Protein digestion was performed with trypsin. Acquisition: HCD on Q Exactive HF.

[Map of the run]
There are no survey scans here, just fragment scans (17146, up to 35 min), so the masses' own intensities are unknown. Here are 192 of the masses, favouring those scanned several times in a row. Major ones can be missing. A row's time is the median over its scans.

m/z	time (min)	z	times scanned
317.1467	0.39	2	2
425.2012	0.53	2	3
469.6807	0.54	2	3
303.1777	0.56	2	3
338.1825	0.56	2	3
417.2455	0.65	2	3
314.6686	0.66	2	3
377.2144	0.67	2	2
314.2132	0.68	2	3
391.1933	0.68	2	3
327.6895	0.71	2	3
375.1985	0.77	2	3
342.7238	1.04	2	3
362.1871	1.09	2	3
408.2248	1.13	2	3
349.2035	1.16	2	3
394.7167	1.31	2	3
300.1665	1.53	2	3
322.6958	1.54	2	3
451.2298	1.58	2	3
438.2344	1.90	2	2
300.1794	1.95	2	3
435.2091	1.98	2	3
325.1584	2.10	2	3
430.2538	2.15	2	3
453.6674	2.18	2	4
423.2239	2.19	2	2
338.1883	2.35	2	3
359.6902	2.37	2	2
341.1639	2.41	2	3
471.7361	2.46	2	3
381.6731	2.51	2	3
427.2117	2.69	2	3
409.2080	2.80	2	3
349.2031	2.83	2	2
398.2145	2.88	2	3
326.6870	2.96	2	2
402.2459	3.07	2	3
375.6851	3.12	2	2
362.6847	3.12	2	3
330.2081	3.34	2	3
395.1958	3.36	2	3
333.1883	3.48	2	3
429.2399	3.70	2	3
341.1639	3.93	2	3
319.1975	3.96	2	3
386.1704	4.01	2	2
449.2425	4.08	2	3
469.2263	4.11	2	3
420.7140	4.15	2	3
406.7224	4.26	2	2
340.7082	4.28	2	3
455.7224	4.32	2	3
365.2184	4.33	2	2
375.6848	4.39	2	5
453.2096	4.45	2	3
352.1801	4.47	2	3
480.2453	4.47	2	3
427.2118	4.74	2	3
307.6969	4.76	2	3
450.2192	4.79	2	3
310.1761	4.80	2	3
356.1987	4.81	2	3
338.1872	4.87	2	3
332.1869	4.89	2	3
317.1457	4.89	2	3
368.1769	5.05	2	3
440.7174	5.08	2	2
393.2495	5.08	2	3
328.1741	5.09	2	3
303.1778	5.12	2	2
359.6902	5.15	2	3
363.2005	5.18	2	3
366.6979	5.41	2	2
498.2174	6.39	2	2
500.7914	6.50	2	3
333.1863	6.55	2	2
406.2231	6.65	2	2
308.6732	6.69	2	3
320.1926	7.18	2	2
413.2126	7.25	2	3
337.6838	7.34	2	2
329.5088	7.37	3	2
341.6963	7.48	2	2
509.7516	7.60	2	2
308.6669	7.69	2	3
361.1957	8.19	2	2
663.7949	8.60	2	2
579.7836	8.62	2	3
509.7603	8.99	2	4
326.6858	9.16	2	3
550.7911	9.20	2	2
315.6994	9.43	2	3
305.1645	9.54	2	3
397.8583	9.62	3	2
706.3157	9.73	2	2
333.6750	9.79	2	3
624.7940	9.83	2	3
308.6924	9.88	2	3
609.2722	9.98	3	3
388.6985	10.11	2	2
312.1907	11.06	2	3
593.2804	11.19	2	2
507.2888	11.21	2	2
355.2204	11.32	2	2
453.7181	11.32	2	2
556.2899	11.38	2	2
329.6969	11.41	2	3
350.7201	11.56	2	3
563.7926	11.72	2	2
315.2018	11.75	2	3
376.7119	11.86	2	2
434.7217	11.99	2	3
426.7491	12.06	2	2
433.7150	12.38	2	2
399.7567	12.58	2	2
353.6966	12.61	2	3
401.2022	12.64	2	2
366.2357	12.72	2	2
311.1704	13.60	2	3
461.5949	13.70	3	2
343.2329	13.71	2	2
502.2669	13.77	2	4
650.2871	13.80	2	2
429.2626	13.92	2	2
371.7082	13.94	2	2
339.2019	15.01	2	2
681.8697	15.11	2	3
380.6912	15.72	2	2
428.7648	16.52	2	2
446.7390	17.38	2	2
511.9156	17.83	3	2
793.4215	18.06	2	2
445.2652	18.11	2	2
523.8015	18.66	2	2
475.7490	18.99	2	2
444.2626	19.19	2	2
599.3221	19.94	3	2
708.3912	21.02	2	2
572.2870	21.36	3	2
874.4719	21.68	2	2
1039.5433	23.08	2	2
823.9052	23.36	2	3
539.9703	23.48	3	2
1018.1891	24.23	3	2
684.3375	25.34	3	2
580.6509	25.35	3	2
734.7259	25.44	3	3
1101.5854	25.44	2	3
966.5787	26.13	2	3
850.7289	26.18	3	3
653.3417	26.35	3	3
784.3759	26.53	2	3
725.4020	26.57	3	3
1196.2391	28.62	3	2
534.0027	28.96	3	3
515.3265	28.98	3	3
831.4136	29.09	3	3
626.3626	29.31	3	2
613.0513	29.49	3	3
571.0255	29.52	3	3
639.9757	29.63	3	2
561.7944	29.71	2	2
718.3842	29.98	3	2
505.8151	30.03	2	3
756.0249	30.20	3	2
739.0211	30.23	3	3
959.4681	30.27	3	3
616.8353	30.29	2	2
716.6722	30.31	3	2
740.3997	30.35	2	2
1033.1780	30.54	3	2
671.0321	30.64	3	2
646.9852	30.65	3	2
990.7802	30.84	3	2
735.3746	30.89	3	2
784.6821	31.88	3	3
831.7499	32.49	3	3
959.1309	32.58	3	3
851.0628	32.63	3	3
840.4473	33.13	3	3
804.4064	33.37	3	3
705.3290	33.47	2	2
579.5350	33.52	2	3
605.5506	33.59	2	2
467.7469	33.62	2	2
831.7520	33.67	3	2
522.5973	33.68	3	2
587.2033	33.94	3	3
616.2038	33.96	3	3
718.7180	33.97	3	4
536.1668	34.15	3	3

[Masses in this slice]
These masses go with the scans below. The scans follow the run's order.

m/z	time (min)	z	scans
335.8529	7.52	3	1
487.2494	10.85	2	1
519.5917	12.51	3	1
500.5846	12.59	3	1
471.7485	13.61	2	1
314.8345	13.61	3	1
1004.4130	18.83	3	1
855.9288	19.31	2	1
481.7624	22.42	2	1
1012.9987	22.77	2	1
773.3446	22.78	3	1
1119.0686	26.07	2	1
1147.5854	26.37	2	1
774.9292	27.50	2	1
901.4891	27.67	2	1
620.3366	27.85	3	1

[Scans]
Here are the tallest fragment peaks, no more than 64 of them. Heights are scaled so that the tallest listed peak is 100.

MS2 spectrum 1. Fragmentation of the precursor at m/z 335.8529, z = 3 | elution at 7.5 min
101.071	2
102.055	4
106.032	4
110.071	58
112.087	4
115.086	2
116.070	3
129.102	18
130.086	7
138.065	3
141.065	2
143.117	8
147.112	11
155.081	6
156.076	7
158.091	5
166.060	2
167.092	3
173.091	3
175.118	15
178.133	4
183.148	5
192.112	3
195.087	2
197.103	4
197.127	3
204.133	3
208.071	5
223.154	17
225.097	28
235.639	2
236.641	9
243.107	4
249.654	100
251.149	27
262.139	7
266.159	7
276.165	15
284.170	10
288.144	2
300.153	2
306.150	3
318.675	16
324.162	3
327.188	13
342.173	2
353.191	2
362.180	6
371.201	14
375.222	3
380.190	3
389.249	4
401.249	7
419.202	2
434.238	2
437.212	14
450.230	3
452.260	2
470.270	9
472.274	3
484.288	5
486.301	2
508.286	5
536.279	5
Labelled peaks: y1 (147.112), y2 (284.170), y3 (371.201), y4 (470.270), y4 2+ (235.639), b2 (251.149), b3 (380.190), b4 (437.212), b5 (536.279), y1-H2O (129.102), y1-NH3 (130.086), y2-H2O (266.159), y3-H2O (353.191), y4-H2O (452.260), y5-H2O 2+ (276.165), b3-H2O (362.180), b4-H2O (419.202), a2 (223.154), a5 (508.286), internal LEG (300.153), internal VSH (324.162), imm. E (102.055), imm. H (110.071)
Leading candidate: HLEGVVSHK 99%

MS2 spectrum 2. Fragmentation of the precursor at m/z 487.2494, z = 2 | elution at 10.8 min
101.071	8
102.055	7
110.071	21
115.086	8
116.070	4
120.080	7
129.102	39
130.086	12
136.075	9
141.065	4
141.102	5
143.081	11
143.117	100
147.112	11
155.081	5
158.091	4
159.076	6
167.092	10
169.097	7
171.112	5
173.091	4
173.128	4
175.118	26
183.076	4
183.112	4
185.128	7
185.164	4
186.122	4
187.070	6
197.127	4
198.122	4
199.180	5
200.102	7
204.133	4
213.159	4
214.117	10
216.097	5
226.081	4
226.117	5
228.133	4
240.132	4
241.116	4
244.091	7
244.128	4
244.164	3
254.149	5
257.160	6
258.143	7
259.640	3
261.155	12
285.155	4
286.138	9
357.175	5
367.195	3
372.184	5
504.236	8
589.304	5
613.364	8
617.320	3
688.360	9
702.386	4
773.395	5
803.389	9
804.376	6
Labelled peaks: y1 (147.112), y2 (261.155), y4 (504.236), y5 (617.320), y6 (688.360), y7 (803.389), b1 (171.112), b2 (286.138), b3 (357.175), y1-H2O (129.102), y1-NH3 (130.086), y2-NH3 (244.128), y3-H2O (372.184), a1 (143.117), a2 (258.143), imm. E (102.055)
Leading candidate: [+57.0215]-IDALNENK 90%

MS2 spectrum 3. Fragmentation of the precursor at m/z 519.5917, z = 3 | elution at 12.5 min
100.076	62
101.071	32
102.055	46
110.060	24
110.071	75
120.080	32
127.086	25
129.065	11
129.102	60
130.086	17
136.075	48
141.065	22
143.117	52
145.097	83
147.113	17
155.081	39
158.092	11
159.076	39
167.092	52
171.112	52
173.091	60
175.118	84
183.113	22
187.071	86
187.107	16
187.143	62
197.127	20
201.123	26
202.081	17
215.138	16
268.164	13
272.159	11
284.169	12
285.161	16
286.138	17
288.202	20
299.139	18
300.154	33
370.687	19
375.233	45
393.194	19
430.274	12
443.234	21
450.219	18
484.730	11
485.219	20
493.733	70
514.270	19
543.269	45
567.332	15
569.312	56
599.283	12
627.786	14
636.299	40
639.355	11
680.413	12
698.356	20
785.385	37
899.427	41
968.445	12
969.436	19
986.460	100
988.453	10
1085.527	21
Labelled peaks: y1 (175.118), y2 (288.202), y3 (375.233), y4 (569.312), y4 2+ (285.161), y5 (698.356), y6 (785.385), y6 2+ (393.194), y7 (899.427), y7 2+ (450.219), y8 (986.460), y8 2+ (493.733), y9 (1085.527), y9 2+ (543.269), y11 2+ (636.299), b2 (173.091), b10 (988.453), y1-NH3 (158.092), y8-H2O (968.445), y8-NH3 (969.436), y8-H2O 2+ (484.730), y8-NH3 2+ (485.219), y11-NH3 2+ (627.786), b2-H2O (155.081), b3-H2O (268.164), a2 (145.097), internal LG-CO (143.117), internal GE-CO (159.076), internal LG (171.112), internal SL-H2O (183.113), internal GE (187.071), internal VS (187.107), internal TL-CO (187.143), internal TL-H2O (197.127), internal SL (201.123), internal SN (202.081), internal TL (215.138), internal TLG (272.159), internal GEV (286.138), internal LGE (300.154), imm. E (102.055), imm. H (110.071)
Leading candidate: ATLGEVSNSEH[+57.0215]SLR 90%

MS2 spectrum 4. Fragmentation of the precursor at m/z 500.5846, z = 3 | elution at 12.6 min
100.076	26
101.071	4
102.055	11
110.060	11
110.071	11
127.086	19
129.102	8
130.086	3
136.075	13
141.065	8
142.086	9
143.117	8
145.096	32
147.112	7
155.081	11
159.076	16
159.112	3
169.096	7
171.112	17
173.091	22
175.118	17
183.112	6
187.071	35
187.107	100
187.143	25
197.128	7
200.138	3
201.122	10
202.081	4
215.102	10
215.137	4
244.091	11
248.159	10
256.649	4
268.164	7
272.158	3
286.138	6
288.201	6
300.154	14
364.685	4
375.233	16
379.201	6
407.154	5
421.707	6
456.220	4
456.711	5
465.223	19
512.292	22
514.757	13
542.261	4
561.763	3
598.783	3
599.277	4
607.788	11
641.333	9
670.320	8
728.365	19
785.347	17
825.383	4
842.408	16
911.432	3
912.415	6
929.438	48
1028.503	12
Compared with scan 3, the neutral mass is about 57.02 Da lighter. The peaks in common include scan 3's b2, y1, y2 and y3. Shifted by that mass, divided by the ion's charge: scan 3's y4 to 512.292, y4 2+ to 256.649, y5 to 641.333, y6 to 728.365, y6 2+ to 364.685.
Labelled peaks: y1 (175.118), y2 (288.201), y3 (375.233), y4 (512.292), y4 2+ (256.649), y5 (641.333), y6 (728.365), y6 2+ (364.685), y7 (842.408), y7 2+ (421.707), y8 (929.438), y8 2+ (465.223), y9 (1028.503), y9 2+ (514.757), y11 2+ (607.788), b2 (173.091), y7-NH3 (825.383), y8-H2O (911.432), y8-NH3 (912.415), y8-H2O 2+ (456.220), y8-NH3 2+ (456.711), y11-H2O 2+ (598.783), y11-NH3 2+ (599.277), b2-H2O (155.081), b3-H2O (268.164), a2 (145.096), internal LG-CO (143.117), internal GE-CO (159.076), internal VS-CO (159.112), internal VS-H2O (169.096), internal LG (171.112), internal SL-H2O (183.112), internal GE (187.071), internal VS (187.107), internal TL-CO (187.143), internal TL-H2O (197.128), internal SL (201.122), internal SN (202.081), internal TL (215.137), internal TLG (272.158), internal GEV (286.138), internal LGE (300.154), imm. E (102.055), imm. H (110.071)
Leading candidate: ATLGEVSNSEHSLR 99%

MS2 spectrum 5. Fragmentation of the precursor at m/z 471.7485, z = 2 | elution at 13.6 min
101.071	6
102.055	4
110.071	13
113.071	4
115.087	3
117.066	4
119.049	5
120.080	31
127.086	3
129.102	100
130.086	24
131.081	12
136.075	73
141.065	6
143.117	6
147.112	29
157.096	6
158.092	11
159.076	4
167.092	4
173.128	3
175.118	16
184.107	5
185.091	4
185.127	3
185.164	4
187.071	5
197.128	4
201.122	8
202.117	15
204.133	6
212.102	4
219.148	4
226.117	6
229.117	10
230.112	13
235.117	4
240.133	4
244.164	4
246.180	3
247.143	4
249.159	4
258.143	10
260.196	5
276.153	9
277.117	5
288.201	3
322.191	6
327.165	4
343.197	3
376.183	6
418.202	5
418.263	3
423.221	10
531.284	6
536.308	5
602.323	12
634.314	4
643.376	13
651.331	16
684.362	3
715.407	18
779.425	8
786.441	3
Labelled peaks: y1 (147.112), y2 (276.153), y3 (423.221), y4 (536.308), y5 (651.331), y6 (779.425), y1-H2O (129.102), y1-NH3 (130.086), y2-H2O (258.143), internal DLF (376.183), imm. E (102.055), imm. F (120.080), imm. Y (136.075)
Leading candidate: YKDLFEK 99%

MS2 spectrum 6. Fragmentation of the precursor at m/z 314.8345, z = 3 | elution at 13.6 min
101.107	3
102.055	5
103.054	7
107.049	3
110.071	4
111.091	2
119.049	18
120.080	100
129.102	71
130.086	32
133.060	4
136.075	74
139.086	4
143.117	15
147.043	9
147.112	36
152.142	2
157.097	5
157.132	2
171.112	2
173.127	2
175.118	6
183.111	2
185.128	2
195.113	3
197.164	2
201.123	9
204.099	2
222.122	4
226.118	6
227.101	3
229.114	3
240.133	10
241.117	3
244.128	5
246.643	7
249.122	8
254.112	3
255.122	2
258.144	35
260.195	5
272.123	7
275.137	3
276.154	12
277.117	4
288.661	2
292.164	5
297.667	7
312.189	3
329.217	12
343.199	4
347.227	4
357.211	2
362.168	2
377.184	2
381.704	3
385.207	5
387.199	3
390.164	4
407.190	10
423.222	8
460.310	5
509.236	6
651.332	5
Same neutral mass as scan 5, at another charge and at about the same time. The peaks in common include that scan's y1, y2, y3 and y5.
Labelled peaks: y1 (147.112), y2 (276.154), y3 (423.222), y5 (651.332), b2 (292.164), b3 (407.190), b3 2+ (204.099), y1-H2O (129.102), y1-NH3 (130.086), y2-H2O (258.144), y6-NH3 2+ (381.704), b2-NH3 (275.137), b3-NH3 (390.164), internal KD (244.128), internal FE-CO (249.122), internal FE (277.117), internal KDL (357.211), imm. K (101.107), imm. E (102.055), imm. F (120.080), imm. Y (136.075)
Leading candidate: YKDLFEK 98%

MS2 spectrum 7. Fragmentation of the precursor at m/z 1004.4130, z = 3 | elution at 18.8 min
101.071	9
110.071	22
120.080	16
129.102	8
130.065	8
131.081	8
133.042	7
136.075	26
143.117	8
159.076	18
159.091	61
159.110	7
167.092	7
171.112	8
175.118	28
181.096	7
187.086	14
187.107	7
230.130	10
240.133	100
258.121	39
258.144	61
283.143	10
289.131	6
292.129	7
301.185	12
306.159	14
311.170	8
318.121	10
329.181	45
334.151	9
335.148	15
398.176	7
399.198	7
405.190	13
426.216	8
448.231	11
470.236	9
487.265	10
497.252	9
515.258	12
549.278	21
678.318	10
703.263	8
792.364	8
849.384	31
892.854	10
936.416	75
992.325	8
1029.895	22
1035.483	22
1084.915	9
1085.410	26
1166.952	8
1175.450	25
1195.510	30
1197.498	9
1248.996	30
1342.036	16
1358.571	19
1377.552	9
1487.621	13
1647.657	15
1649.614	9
Labelled peaks: y1 (175.118), y2 (335.148), y3 (448.231), y4 (549.278), y5 (678.318), y6 (792.364), y7 (849.384), y8 (936.416), y9 (1035.483), y10 (1195.510), y11 (1358.571), y12 (1487.621), y13 (1647.657), y14 2+ (892.854), y17 2+ (1029.895), y19 2+ (1175.450), y20 2+ (1248.996), y21 2+ (1342.036), y22 2+ (1377.552), b2 (159.076), b3 (258.144), b4 (329.181), b5 (515.258), y2-NH3 (318.121), y18-H2O 2+ (1084.915), y18-NH3 2+ (1085.410), y19-NH3 2+ (1166.952), b3-H2O (240.133), b4-H2O (311.170), b5-H2O (497.252), a2 (131.081), a4 (301.185), a5 (487.265), internal VA-CO (143.117), internal SV-CO (159.110), internal VA (171.112), internal SV (187.107), internal AW-CO (230.130), internal AW (258.121), internal YQ (292.129), internal WF-CO (306.159), internal WF (334.151), internal AWF (405.190), imm. Q (101.071), imm. H (110.071), imm. F (120.080), imm. C(cam) (133.042), imm. Y (136.075), imm. W (159.091)
Leading candidate: ASVAWFYQGC[+57.0215]GHC[+57.0215]EYC[+57.0215]VSGNETLC[+57.0215]R 99%

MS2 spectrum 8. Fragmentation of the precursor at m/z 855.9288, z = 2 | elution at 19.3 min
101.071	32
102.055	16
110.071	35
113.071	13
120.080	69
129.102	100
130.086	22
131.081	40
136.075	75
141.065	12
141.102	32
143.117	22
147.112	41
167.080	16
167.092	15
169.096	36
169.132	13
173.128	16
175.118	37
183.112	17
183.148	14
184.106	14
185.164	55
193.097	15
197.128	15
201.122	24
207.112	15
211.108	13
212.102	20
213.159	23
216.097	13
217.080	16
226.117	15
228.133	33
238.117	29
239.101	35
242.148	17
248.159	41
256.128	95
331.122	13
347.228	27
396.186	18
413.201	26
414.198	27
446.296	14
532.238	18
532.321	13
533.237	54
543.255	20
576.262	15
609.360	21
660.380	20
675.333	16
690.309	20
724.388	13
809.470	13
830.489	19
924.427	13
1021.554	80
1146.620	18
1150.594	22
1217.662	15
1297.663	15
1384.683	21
Labelled peaks: y1 (147.112), y2 (248.159), y3 (347.228), y4 (446.296), y5 (609.360), y6 (724.388), y9 (1021.554), y10 (1150.594), y11 (1297.663), y12 (1384.683), b2 (256.128), b4 (414.198), b6 (690.309), y1-H2O (129.102), y1-NH3 (130.086), b2-H2O (238.117), b4-H2O (396.186), b5-H2O (543.255), a1 (131.081), a2 (228.133), internal PA-CO (141.102), internal PA (169.096), internal SI-CO (173.128), internal SI-H2O (183.112), internal SI (201.122), internal PSID (413.201), internal PASFE (532.238), internal PSIDY (576.262), internal PSIDYV (675.333), imm. E (102.055), imm. F (120.080), imm. Y (136.075)
Leading candidate: [+57.0215]-TPASFEPSIDYVVTK 70%; another sequence or form 30%

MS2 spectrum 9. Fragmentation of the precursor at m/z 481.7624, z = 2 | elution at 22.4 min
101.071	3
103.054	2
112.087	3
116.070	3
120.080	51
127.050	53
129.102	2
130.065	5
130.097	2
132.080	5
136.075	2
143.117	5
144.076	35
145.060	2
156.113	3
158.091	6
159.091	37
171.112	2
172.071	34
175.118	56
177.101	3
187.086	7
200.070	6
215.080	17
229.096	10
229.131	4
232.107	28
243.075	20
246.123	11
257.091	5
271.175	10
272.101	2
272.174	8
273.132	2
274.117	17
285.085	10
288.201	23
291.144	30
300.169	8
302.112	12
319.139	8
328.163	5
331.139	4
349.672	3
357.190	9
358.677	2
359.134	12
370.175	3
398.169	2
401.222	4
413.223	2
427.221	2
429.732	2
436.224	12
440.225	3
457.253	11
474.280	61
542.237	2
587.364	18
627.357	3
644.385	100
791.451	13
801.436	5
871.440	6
Labelled peaks: y1 (175.118), y2 (288.201), y3 (474.280), y4 (587.364), y5 (644.385), y6 (791.451), b1 (172.071), b2 (319.139), y1-NH3 (158.091), y2-NH3 (271.175), y3-NH3 (457.253), y5-NH3 (627.357), b2-NH3 (302.112), b3-NH3 (359.134), a1 (144.076), a2 (291.144), internal GI-CO (143.117), internal GI (171.112), internal IW-CO (272.174), internal IW (300.169), internal GIW (357.190), imm. R-NH3 (112.087), imm. F (120.080), imm. W (159.091)
Leading candidate: [+57.0215]-NFGIWLR 80%; another sequence or form 20%

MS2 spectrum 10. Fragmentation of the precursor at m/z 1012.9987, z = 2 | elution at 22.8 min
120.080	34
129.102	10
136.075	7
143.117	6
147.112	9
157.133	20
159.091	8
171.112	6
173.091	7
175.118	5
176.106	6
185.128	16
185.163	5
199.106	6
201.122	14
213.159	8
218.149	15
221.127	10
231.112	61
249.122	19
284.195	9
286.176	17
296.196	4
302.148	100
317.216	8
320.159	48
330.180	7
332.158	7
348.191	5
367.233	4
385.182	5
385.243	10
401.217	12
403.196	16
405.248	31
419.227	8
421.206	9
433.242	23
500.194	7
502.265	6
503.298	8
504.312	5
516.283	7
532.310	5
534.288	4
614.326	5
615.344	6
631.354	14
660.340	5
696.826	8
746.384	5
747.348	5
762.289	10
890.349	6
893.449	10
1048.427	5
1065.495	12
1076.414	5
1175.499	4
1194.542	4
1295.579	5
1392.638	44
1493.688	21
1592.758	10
Labelled peaks: y1 (147.112), y2 (218.149), y3 (317.216), y4 (503.298), y5 (631.354), y6 (746.384), y7 (893.449), y9 (1065.495), y10 (1194.542), y11 (1295.579), y12 (1392.638), y12 2+ (696.826), y13 (1493.688), y13 2+ (747.348), y14 (1592.758), b2 (249.122), b3 (320.159), b4 (433.242), b5 (532.310), y1-H2O (129.102), y2-NH3 (201.122), y5-NH3 (614.326), b2-H2O (231.112), b3-H2O (302.148), b6-H2O (615.344), a2 (221.127), a4 (405.248), internal VA-CO (143.117), internal AI-CO (157.133), internal VA (171.112), internal TA (173.091), internal AI (185.128), internal IV-CO (185.163), internal TP (199.106), internal IV (213.159), internal AIV (284.195), internal TAI (286.176), internal TAIV (385.243), internal PTEGD (500.194), imm. F (120.080), imm. W (159.091)
Leading candidate: FTAIVTPTEGDFDQWVAK 99%

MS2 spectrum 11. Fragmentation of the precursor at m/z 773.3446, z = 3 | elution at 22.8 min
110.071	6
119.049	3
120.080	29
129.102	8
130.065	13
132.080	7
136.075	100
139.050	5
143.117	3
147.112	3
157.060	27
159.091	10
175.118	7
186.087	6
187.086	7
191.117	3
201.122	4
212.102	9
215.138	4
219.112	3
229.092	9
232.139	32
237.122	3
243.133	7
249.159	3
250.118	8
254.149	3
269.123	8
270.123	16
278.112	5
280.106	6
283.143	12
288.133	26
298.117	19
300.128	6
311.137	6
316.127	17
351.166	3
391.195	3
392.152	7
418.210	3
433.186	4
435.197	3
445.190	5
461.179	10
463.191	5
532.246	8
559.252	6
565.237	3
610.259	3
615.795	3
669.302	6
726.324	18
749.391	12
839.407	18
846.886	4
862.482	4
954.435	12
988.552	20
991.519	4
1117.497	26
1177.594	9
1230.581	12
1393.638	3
Labelled peaks: y1 (175.118), y2 (232.139), y5 (532.246), y6 (669.302), y7 (726.324), y8 (839.407), y9 (954.435), y10 (1117.497), y10 2+ (559.252), y11 (1230.581), y11 2+ (615.795), y12 (1393.638), y15 2+ (846.886), b2 (316.127), b2-H2O (298.117), b3-H2O (461.179), a2 (288.133), internal AN (186.087), internal FA-CO (191.117), internal FA (219.112), internal NN (229.092), internal NY-CO (250.118), internal NY (278.112), internal YF-CO (283.143), internal ANN (300.128), internal YF (311.137), internal NYI (391.195), internal NNY (392.152), internal ANNY (463.191), imm. H (110.071), imm. F (120.080), imm. Y (136.075), imm. W (159.091)
Leading candidate: EWYFANNYIYDLGHNADGR 99%

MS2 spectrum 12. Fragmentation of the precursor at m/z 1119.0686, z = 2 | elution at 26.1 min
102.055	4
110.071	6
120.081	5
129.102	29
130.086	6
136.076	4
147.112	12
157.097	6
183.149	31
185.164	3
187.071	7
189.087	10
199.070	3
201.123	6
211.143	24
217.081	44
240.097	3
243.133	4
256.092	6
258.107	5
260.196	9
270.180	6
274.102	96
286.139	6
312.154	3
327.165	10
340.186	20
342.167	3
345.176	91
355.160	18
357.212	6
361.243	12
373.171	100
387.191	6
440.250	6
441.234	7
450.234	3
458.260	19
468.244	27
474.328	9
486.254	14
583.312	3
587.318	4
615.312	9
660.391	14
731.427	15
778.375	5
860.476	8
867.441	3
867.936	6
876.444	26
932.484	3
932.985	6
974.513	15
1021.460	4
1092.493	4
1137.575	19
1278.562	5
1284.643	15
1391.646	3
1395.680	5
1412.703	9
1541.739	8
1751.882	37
Labelled peaks: y1 (147.112), y2 (260.196), y3 (361.243), y4 (474.328), y6 (660.391), y7 (731.427), y8 (860.476), y9 (974.513), y10 (1137.575), y11 (1284.643), y12 (1412.703), y13 (1541.739), y15 (1751.882), y15 2+ (876.444), y16 2+ (932.985), b2 (217.081), b3 (274.102), b4 (373.171), b5 (486.254), b6 (583.312), y1-H2O (129.102), y1-NH3 (130.086), y12-NH3 (1395.680), y15-H2O 2+ (867.441), y15-NH3 2+ (867.936), b2-H2O (199.070), b3-H2O (256.092), b4-H2O (355.160), b5-H2O (468.244), a2 (189.087), a4 (345.176), a5 (458.260), internal GV (157.097), internal IP-CO (183.149), internal EG (187.071), internal IP (211.143), internal EQ-H2O (240.097), internal LE (243.133), internal EQ (258.107), internal GVI (270.180), internal EGV (286.139), internal PLE (340.186), internal PLEQF (615.312), internal PLEQFY (778.375), imm. E (102.055), imm. F (120.081), imm. Y (136.076)
Leading candidate: SEGVIPLEQFYNEAGELTIK 99%

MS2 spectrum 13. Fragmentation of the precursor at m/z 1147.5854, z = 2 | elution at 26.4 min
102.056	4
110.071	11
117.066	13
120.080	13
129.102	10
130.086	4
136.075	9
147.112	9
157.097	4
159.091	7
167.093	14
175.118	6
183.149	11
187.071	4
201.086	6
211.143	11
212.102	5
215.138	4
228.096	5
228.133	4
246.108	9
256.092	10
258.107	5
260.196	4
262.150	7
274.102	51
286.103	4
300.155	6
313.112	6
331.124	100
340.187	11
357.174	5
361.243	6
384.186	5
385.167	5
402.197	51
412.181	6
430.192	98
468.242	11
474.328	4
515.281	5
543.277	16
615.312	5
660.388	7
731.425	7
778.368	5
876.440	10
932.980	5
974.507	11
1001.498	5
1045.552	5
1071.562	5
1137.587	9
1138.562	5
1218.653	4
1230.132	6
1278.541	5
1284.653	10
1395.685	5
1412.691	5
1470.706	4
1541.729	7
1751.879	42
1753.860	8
Labelled peaks: y1 (147.112), y2 (260.196), y3 (361.243), y4 (474.328), y6 (660.388), y7 (731.425), y9 (974.507), y10 (1137.587), y11 (1284.653), y12 (1412.691), y13 (1541.729), y15 (1751.879), y15 2+ (876.440), y16 2+ (932.980), b2 (274.102), b3 (331.124), b4 (430.192), b5 (543.277), y1-H2O (129.102), y1-NH3 (130.086), y12-NH3 (1395.685), b2-H2O (256.092), b3-H2O (313.112), b4-H2O (412.181), a1 (117.066), a2 (246.108), a4 (402.197), a5 (515.281), prec-H2O 2+ (1138.562), internal GV (157.097), internal IP-CO (183.149), internal EG (187.071), internal EA (201.086), internal IP (211.143), internal LT (215.138), internal EQ (258.107), internal GEL (300.155), internal PLE (340.187), internal PLEQ (468.242), internal PLEQF (615.312), imm. E (102.056), imm. F (120.080), imm. Y (136.075)
Leading candidate: [+57.0215]-SEGVIPLEQFYNEAGELTIK 25%; SE[+57.0215]GVIPLEQFYNEAGELTIK 10%; another sequence or form 65%
Same sequence; the site is what is uncertain.

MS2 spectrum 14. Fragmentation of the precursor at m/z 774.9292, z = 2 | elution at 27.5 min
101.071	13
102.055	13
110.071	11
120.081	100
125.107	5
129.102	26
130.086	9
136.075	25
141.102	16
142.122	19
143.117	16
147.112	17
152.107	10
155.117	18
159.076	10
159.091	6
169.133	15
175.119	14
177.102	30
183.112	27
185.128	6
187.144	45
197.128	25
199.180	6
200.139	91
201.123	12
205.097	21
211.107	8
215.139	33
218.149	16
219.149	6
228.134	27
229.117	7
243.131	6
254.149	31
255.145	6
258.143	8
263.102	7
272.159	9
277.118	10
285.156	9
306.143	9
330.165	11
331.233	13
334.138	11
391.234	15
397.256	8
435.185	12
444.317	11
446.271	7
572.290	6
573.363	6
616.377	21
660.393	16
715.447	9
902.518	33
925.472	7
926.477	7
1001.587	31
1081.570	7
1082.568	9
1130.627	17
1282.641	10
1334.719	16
Labelled peaks: y1 (147.112), y2 (218.149), y3 (331.233), y4 (444.317), y5 (573.363), y6 (660.393), y8 (902.518), y9 (1001.587), y10 (1130.627), y12 (1334.719), b2 (215.139), b3 (272.159), y1-H2O (129.102), y1-NH3 (130.086), y2-H2O (200.139), y2-NH3 (201.123), b2-H2O (197.128), b3-H2O (254.149), a2 (187.144), internal TG (159.076), internal GF-CO (177.102), internal LA (185.128), internal GF (205.097), internal EV-H2O (211.107), internal EV (229.117), internal EL (243.131), internal FE (277.118), internal TGF (306.143), internal ELS (330.165), internal GFE (334.138), internal TGFE (435.185), imm. E (102.055), imm. F (120.081)
Leading candidate: LTGFEVELSELLAK 99%

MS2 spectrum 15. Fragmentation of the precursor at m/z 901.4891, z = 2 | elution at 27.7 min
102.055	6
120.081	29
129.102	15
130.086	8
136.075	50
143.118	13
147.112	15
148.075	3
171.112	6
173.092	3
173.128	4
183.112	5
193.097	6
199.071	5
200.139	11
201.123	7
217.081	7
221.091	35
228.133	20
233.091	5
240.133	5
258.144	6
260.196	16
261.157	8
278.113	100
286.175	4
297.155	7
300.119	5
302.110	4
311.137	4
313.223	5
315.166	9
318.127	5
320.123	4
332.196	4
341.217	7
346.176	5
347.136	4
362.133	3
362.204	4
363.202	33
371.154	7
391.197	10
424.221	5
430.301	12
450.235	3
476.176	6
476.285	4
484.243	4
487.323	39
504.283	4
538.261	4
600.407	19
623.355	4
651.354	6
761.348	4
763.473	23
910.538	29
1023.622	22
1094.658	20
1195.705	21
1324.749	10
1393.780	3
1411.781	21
Labelled peaks: y1 (147.112), y2 (260.196), y4 (430.301), y5 (487.323), y6 (600.407), y7 (763.473), y8 (910.538), y9 (1023.622), y10 (1094.658), y11 (1195.705), y12 (1324.749), y13 (1411.781), b2 (221.091), b3 (278.113), b4 (391.197), y1-H2O (129.102), y1-NH3 (130.086), y13-H2O (1393.780), b8-H2O (761.348), a2 (193.097), a4 (363.202), internal GL-CO (143.118), internal GL (171.112), internal TA (173.092), internal LS-CO (173.128), internal LS-H2O (183.112), internal SE-H2O (199.071), internal LS (201.123), internal SE (217.081), internal GGL (228.133), internal GLS-H2O (240.133), internal GLS (258.144), internal LF (261.157), internal TAL (286.175), internal SET-H2O (300.119), internal FY (311.137), internal GGLS (315.166), internal SET (318.127), internal ALF (332.196), internal IGGI (341.217), internal LFY (424.221), imm. E (102.055), imm. F (120.081), imm. Y (136.075)
Leading candidate: YGGLSETALFYIGGIIK 99%

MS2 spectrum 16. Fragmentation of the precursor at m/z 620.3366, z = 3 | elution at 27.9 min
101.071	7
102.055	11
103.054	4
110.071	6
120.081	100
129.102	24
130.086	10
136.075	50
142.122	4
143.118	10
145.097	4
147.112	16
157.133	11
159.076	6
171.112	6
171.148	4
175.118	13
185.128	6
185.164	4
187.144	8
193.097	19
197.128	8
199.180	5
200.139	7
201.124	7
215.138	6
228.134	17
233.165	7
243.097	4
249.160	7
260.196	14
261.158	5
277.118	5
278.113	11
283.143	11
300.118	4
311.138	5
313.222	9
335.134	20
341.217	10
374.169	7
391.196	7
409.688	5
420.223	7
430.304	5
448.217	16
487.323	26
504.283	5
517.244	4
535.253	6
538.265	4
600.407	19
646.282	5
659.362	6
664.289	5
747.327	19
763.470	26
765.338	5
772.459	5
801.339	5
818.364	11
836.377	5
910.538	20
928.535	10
Against scan 15, this peptide measures about 57.02 Da heavier. Recurring here: scan 15's y1, y2, y4, y5, y6, y7 and y8. Shifted by that mass: that scan's b2 to 278.113, b3 to 335.134, b4 to 448.217.
Labelled peaks: y1 (147.112), y2 (260.196), y3 2+ (187.144), y4 (430.304), y5 (487.323), y6 (600.407), y7 (763.470), y8 (910.538), b2 (278.113), b3 (335.134), b4 (448.217), b5 (535.253), b6 (664.289), b7 (765.338), b8 (836.377), y1-H2O (129.102), y1-NH3 (130.086), b5-H2O (517.244), b6-H2O (646.282), b7-H2O (747.327), b8-H2O (818.364), a1 (193.097), a4 (420.223), internal GL-CO (143.118), internal AL-CO (157.133), internal GL (171.112), internal AL (185.128), internal LS (201.124), internal GGL (228.134), internal LF-CO (233.165), internal LF (261.158), internal FY-CO (283.143), internal FY (311.138), internal IGGI (341.217), internal YIGG (391.196), imm. E (102.055), imm. F (120.081), imm. Y (136.075)
Leading candidate: [+57.0215]-YGGLSETALFYIGGIIK 70%; another sequence or form 30%

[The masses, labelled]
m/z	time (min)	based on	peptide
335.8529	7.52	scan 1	HLEGVVSHK
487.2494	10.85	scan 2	[+57.0215]-IDALNENK
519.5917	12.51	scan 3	ATLGEVSNSEH[+57.0215]SLR
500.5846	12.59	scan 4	ATLGEVSNSEHSLR
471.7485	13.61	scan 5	YKDLFEK
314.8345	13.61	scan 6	YKDLFEK
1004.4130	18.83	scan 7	ASVAWFYQGC[+57.0215]GHC[+57.0215]EYC[+57.0215]VSGNETLC[+57.0215]R
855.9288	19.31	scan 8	[+57.0215]-TPASFEPSIDYVVTK (uncertain)
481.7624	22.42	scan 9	[+57.0215]-NFGIWLR (uncertain)
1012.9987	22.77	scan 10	FTAIVTPTEGDFDQWVAK
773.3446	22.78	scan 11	EWYFANNYIYDLGHNADGR
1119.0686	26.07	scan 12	SEGVIPLEQFYNEAGELTIK
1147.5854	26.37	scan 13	[+57.0215]-SEGVIPLEQFYNEAGELTIK (only a guess)
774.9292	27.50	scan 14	LTGFEVELSELLAK
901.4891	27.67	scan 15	YGGLSETALFYIGGIIK
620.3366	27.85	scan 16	[+57.0215]-YGGLSETALFYIGGIIK (uncertain)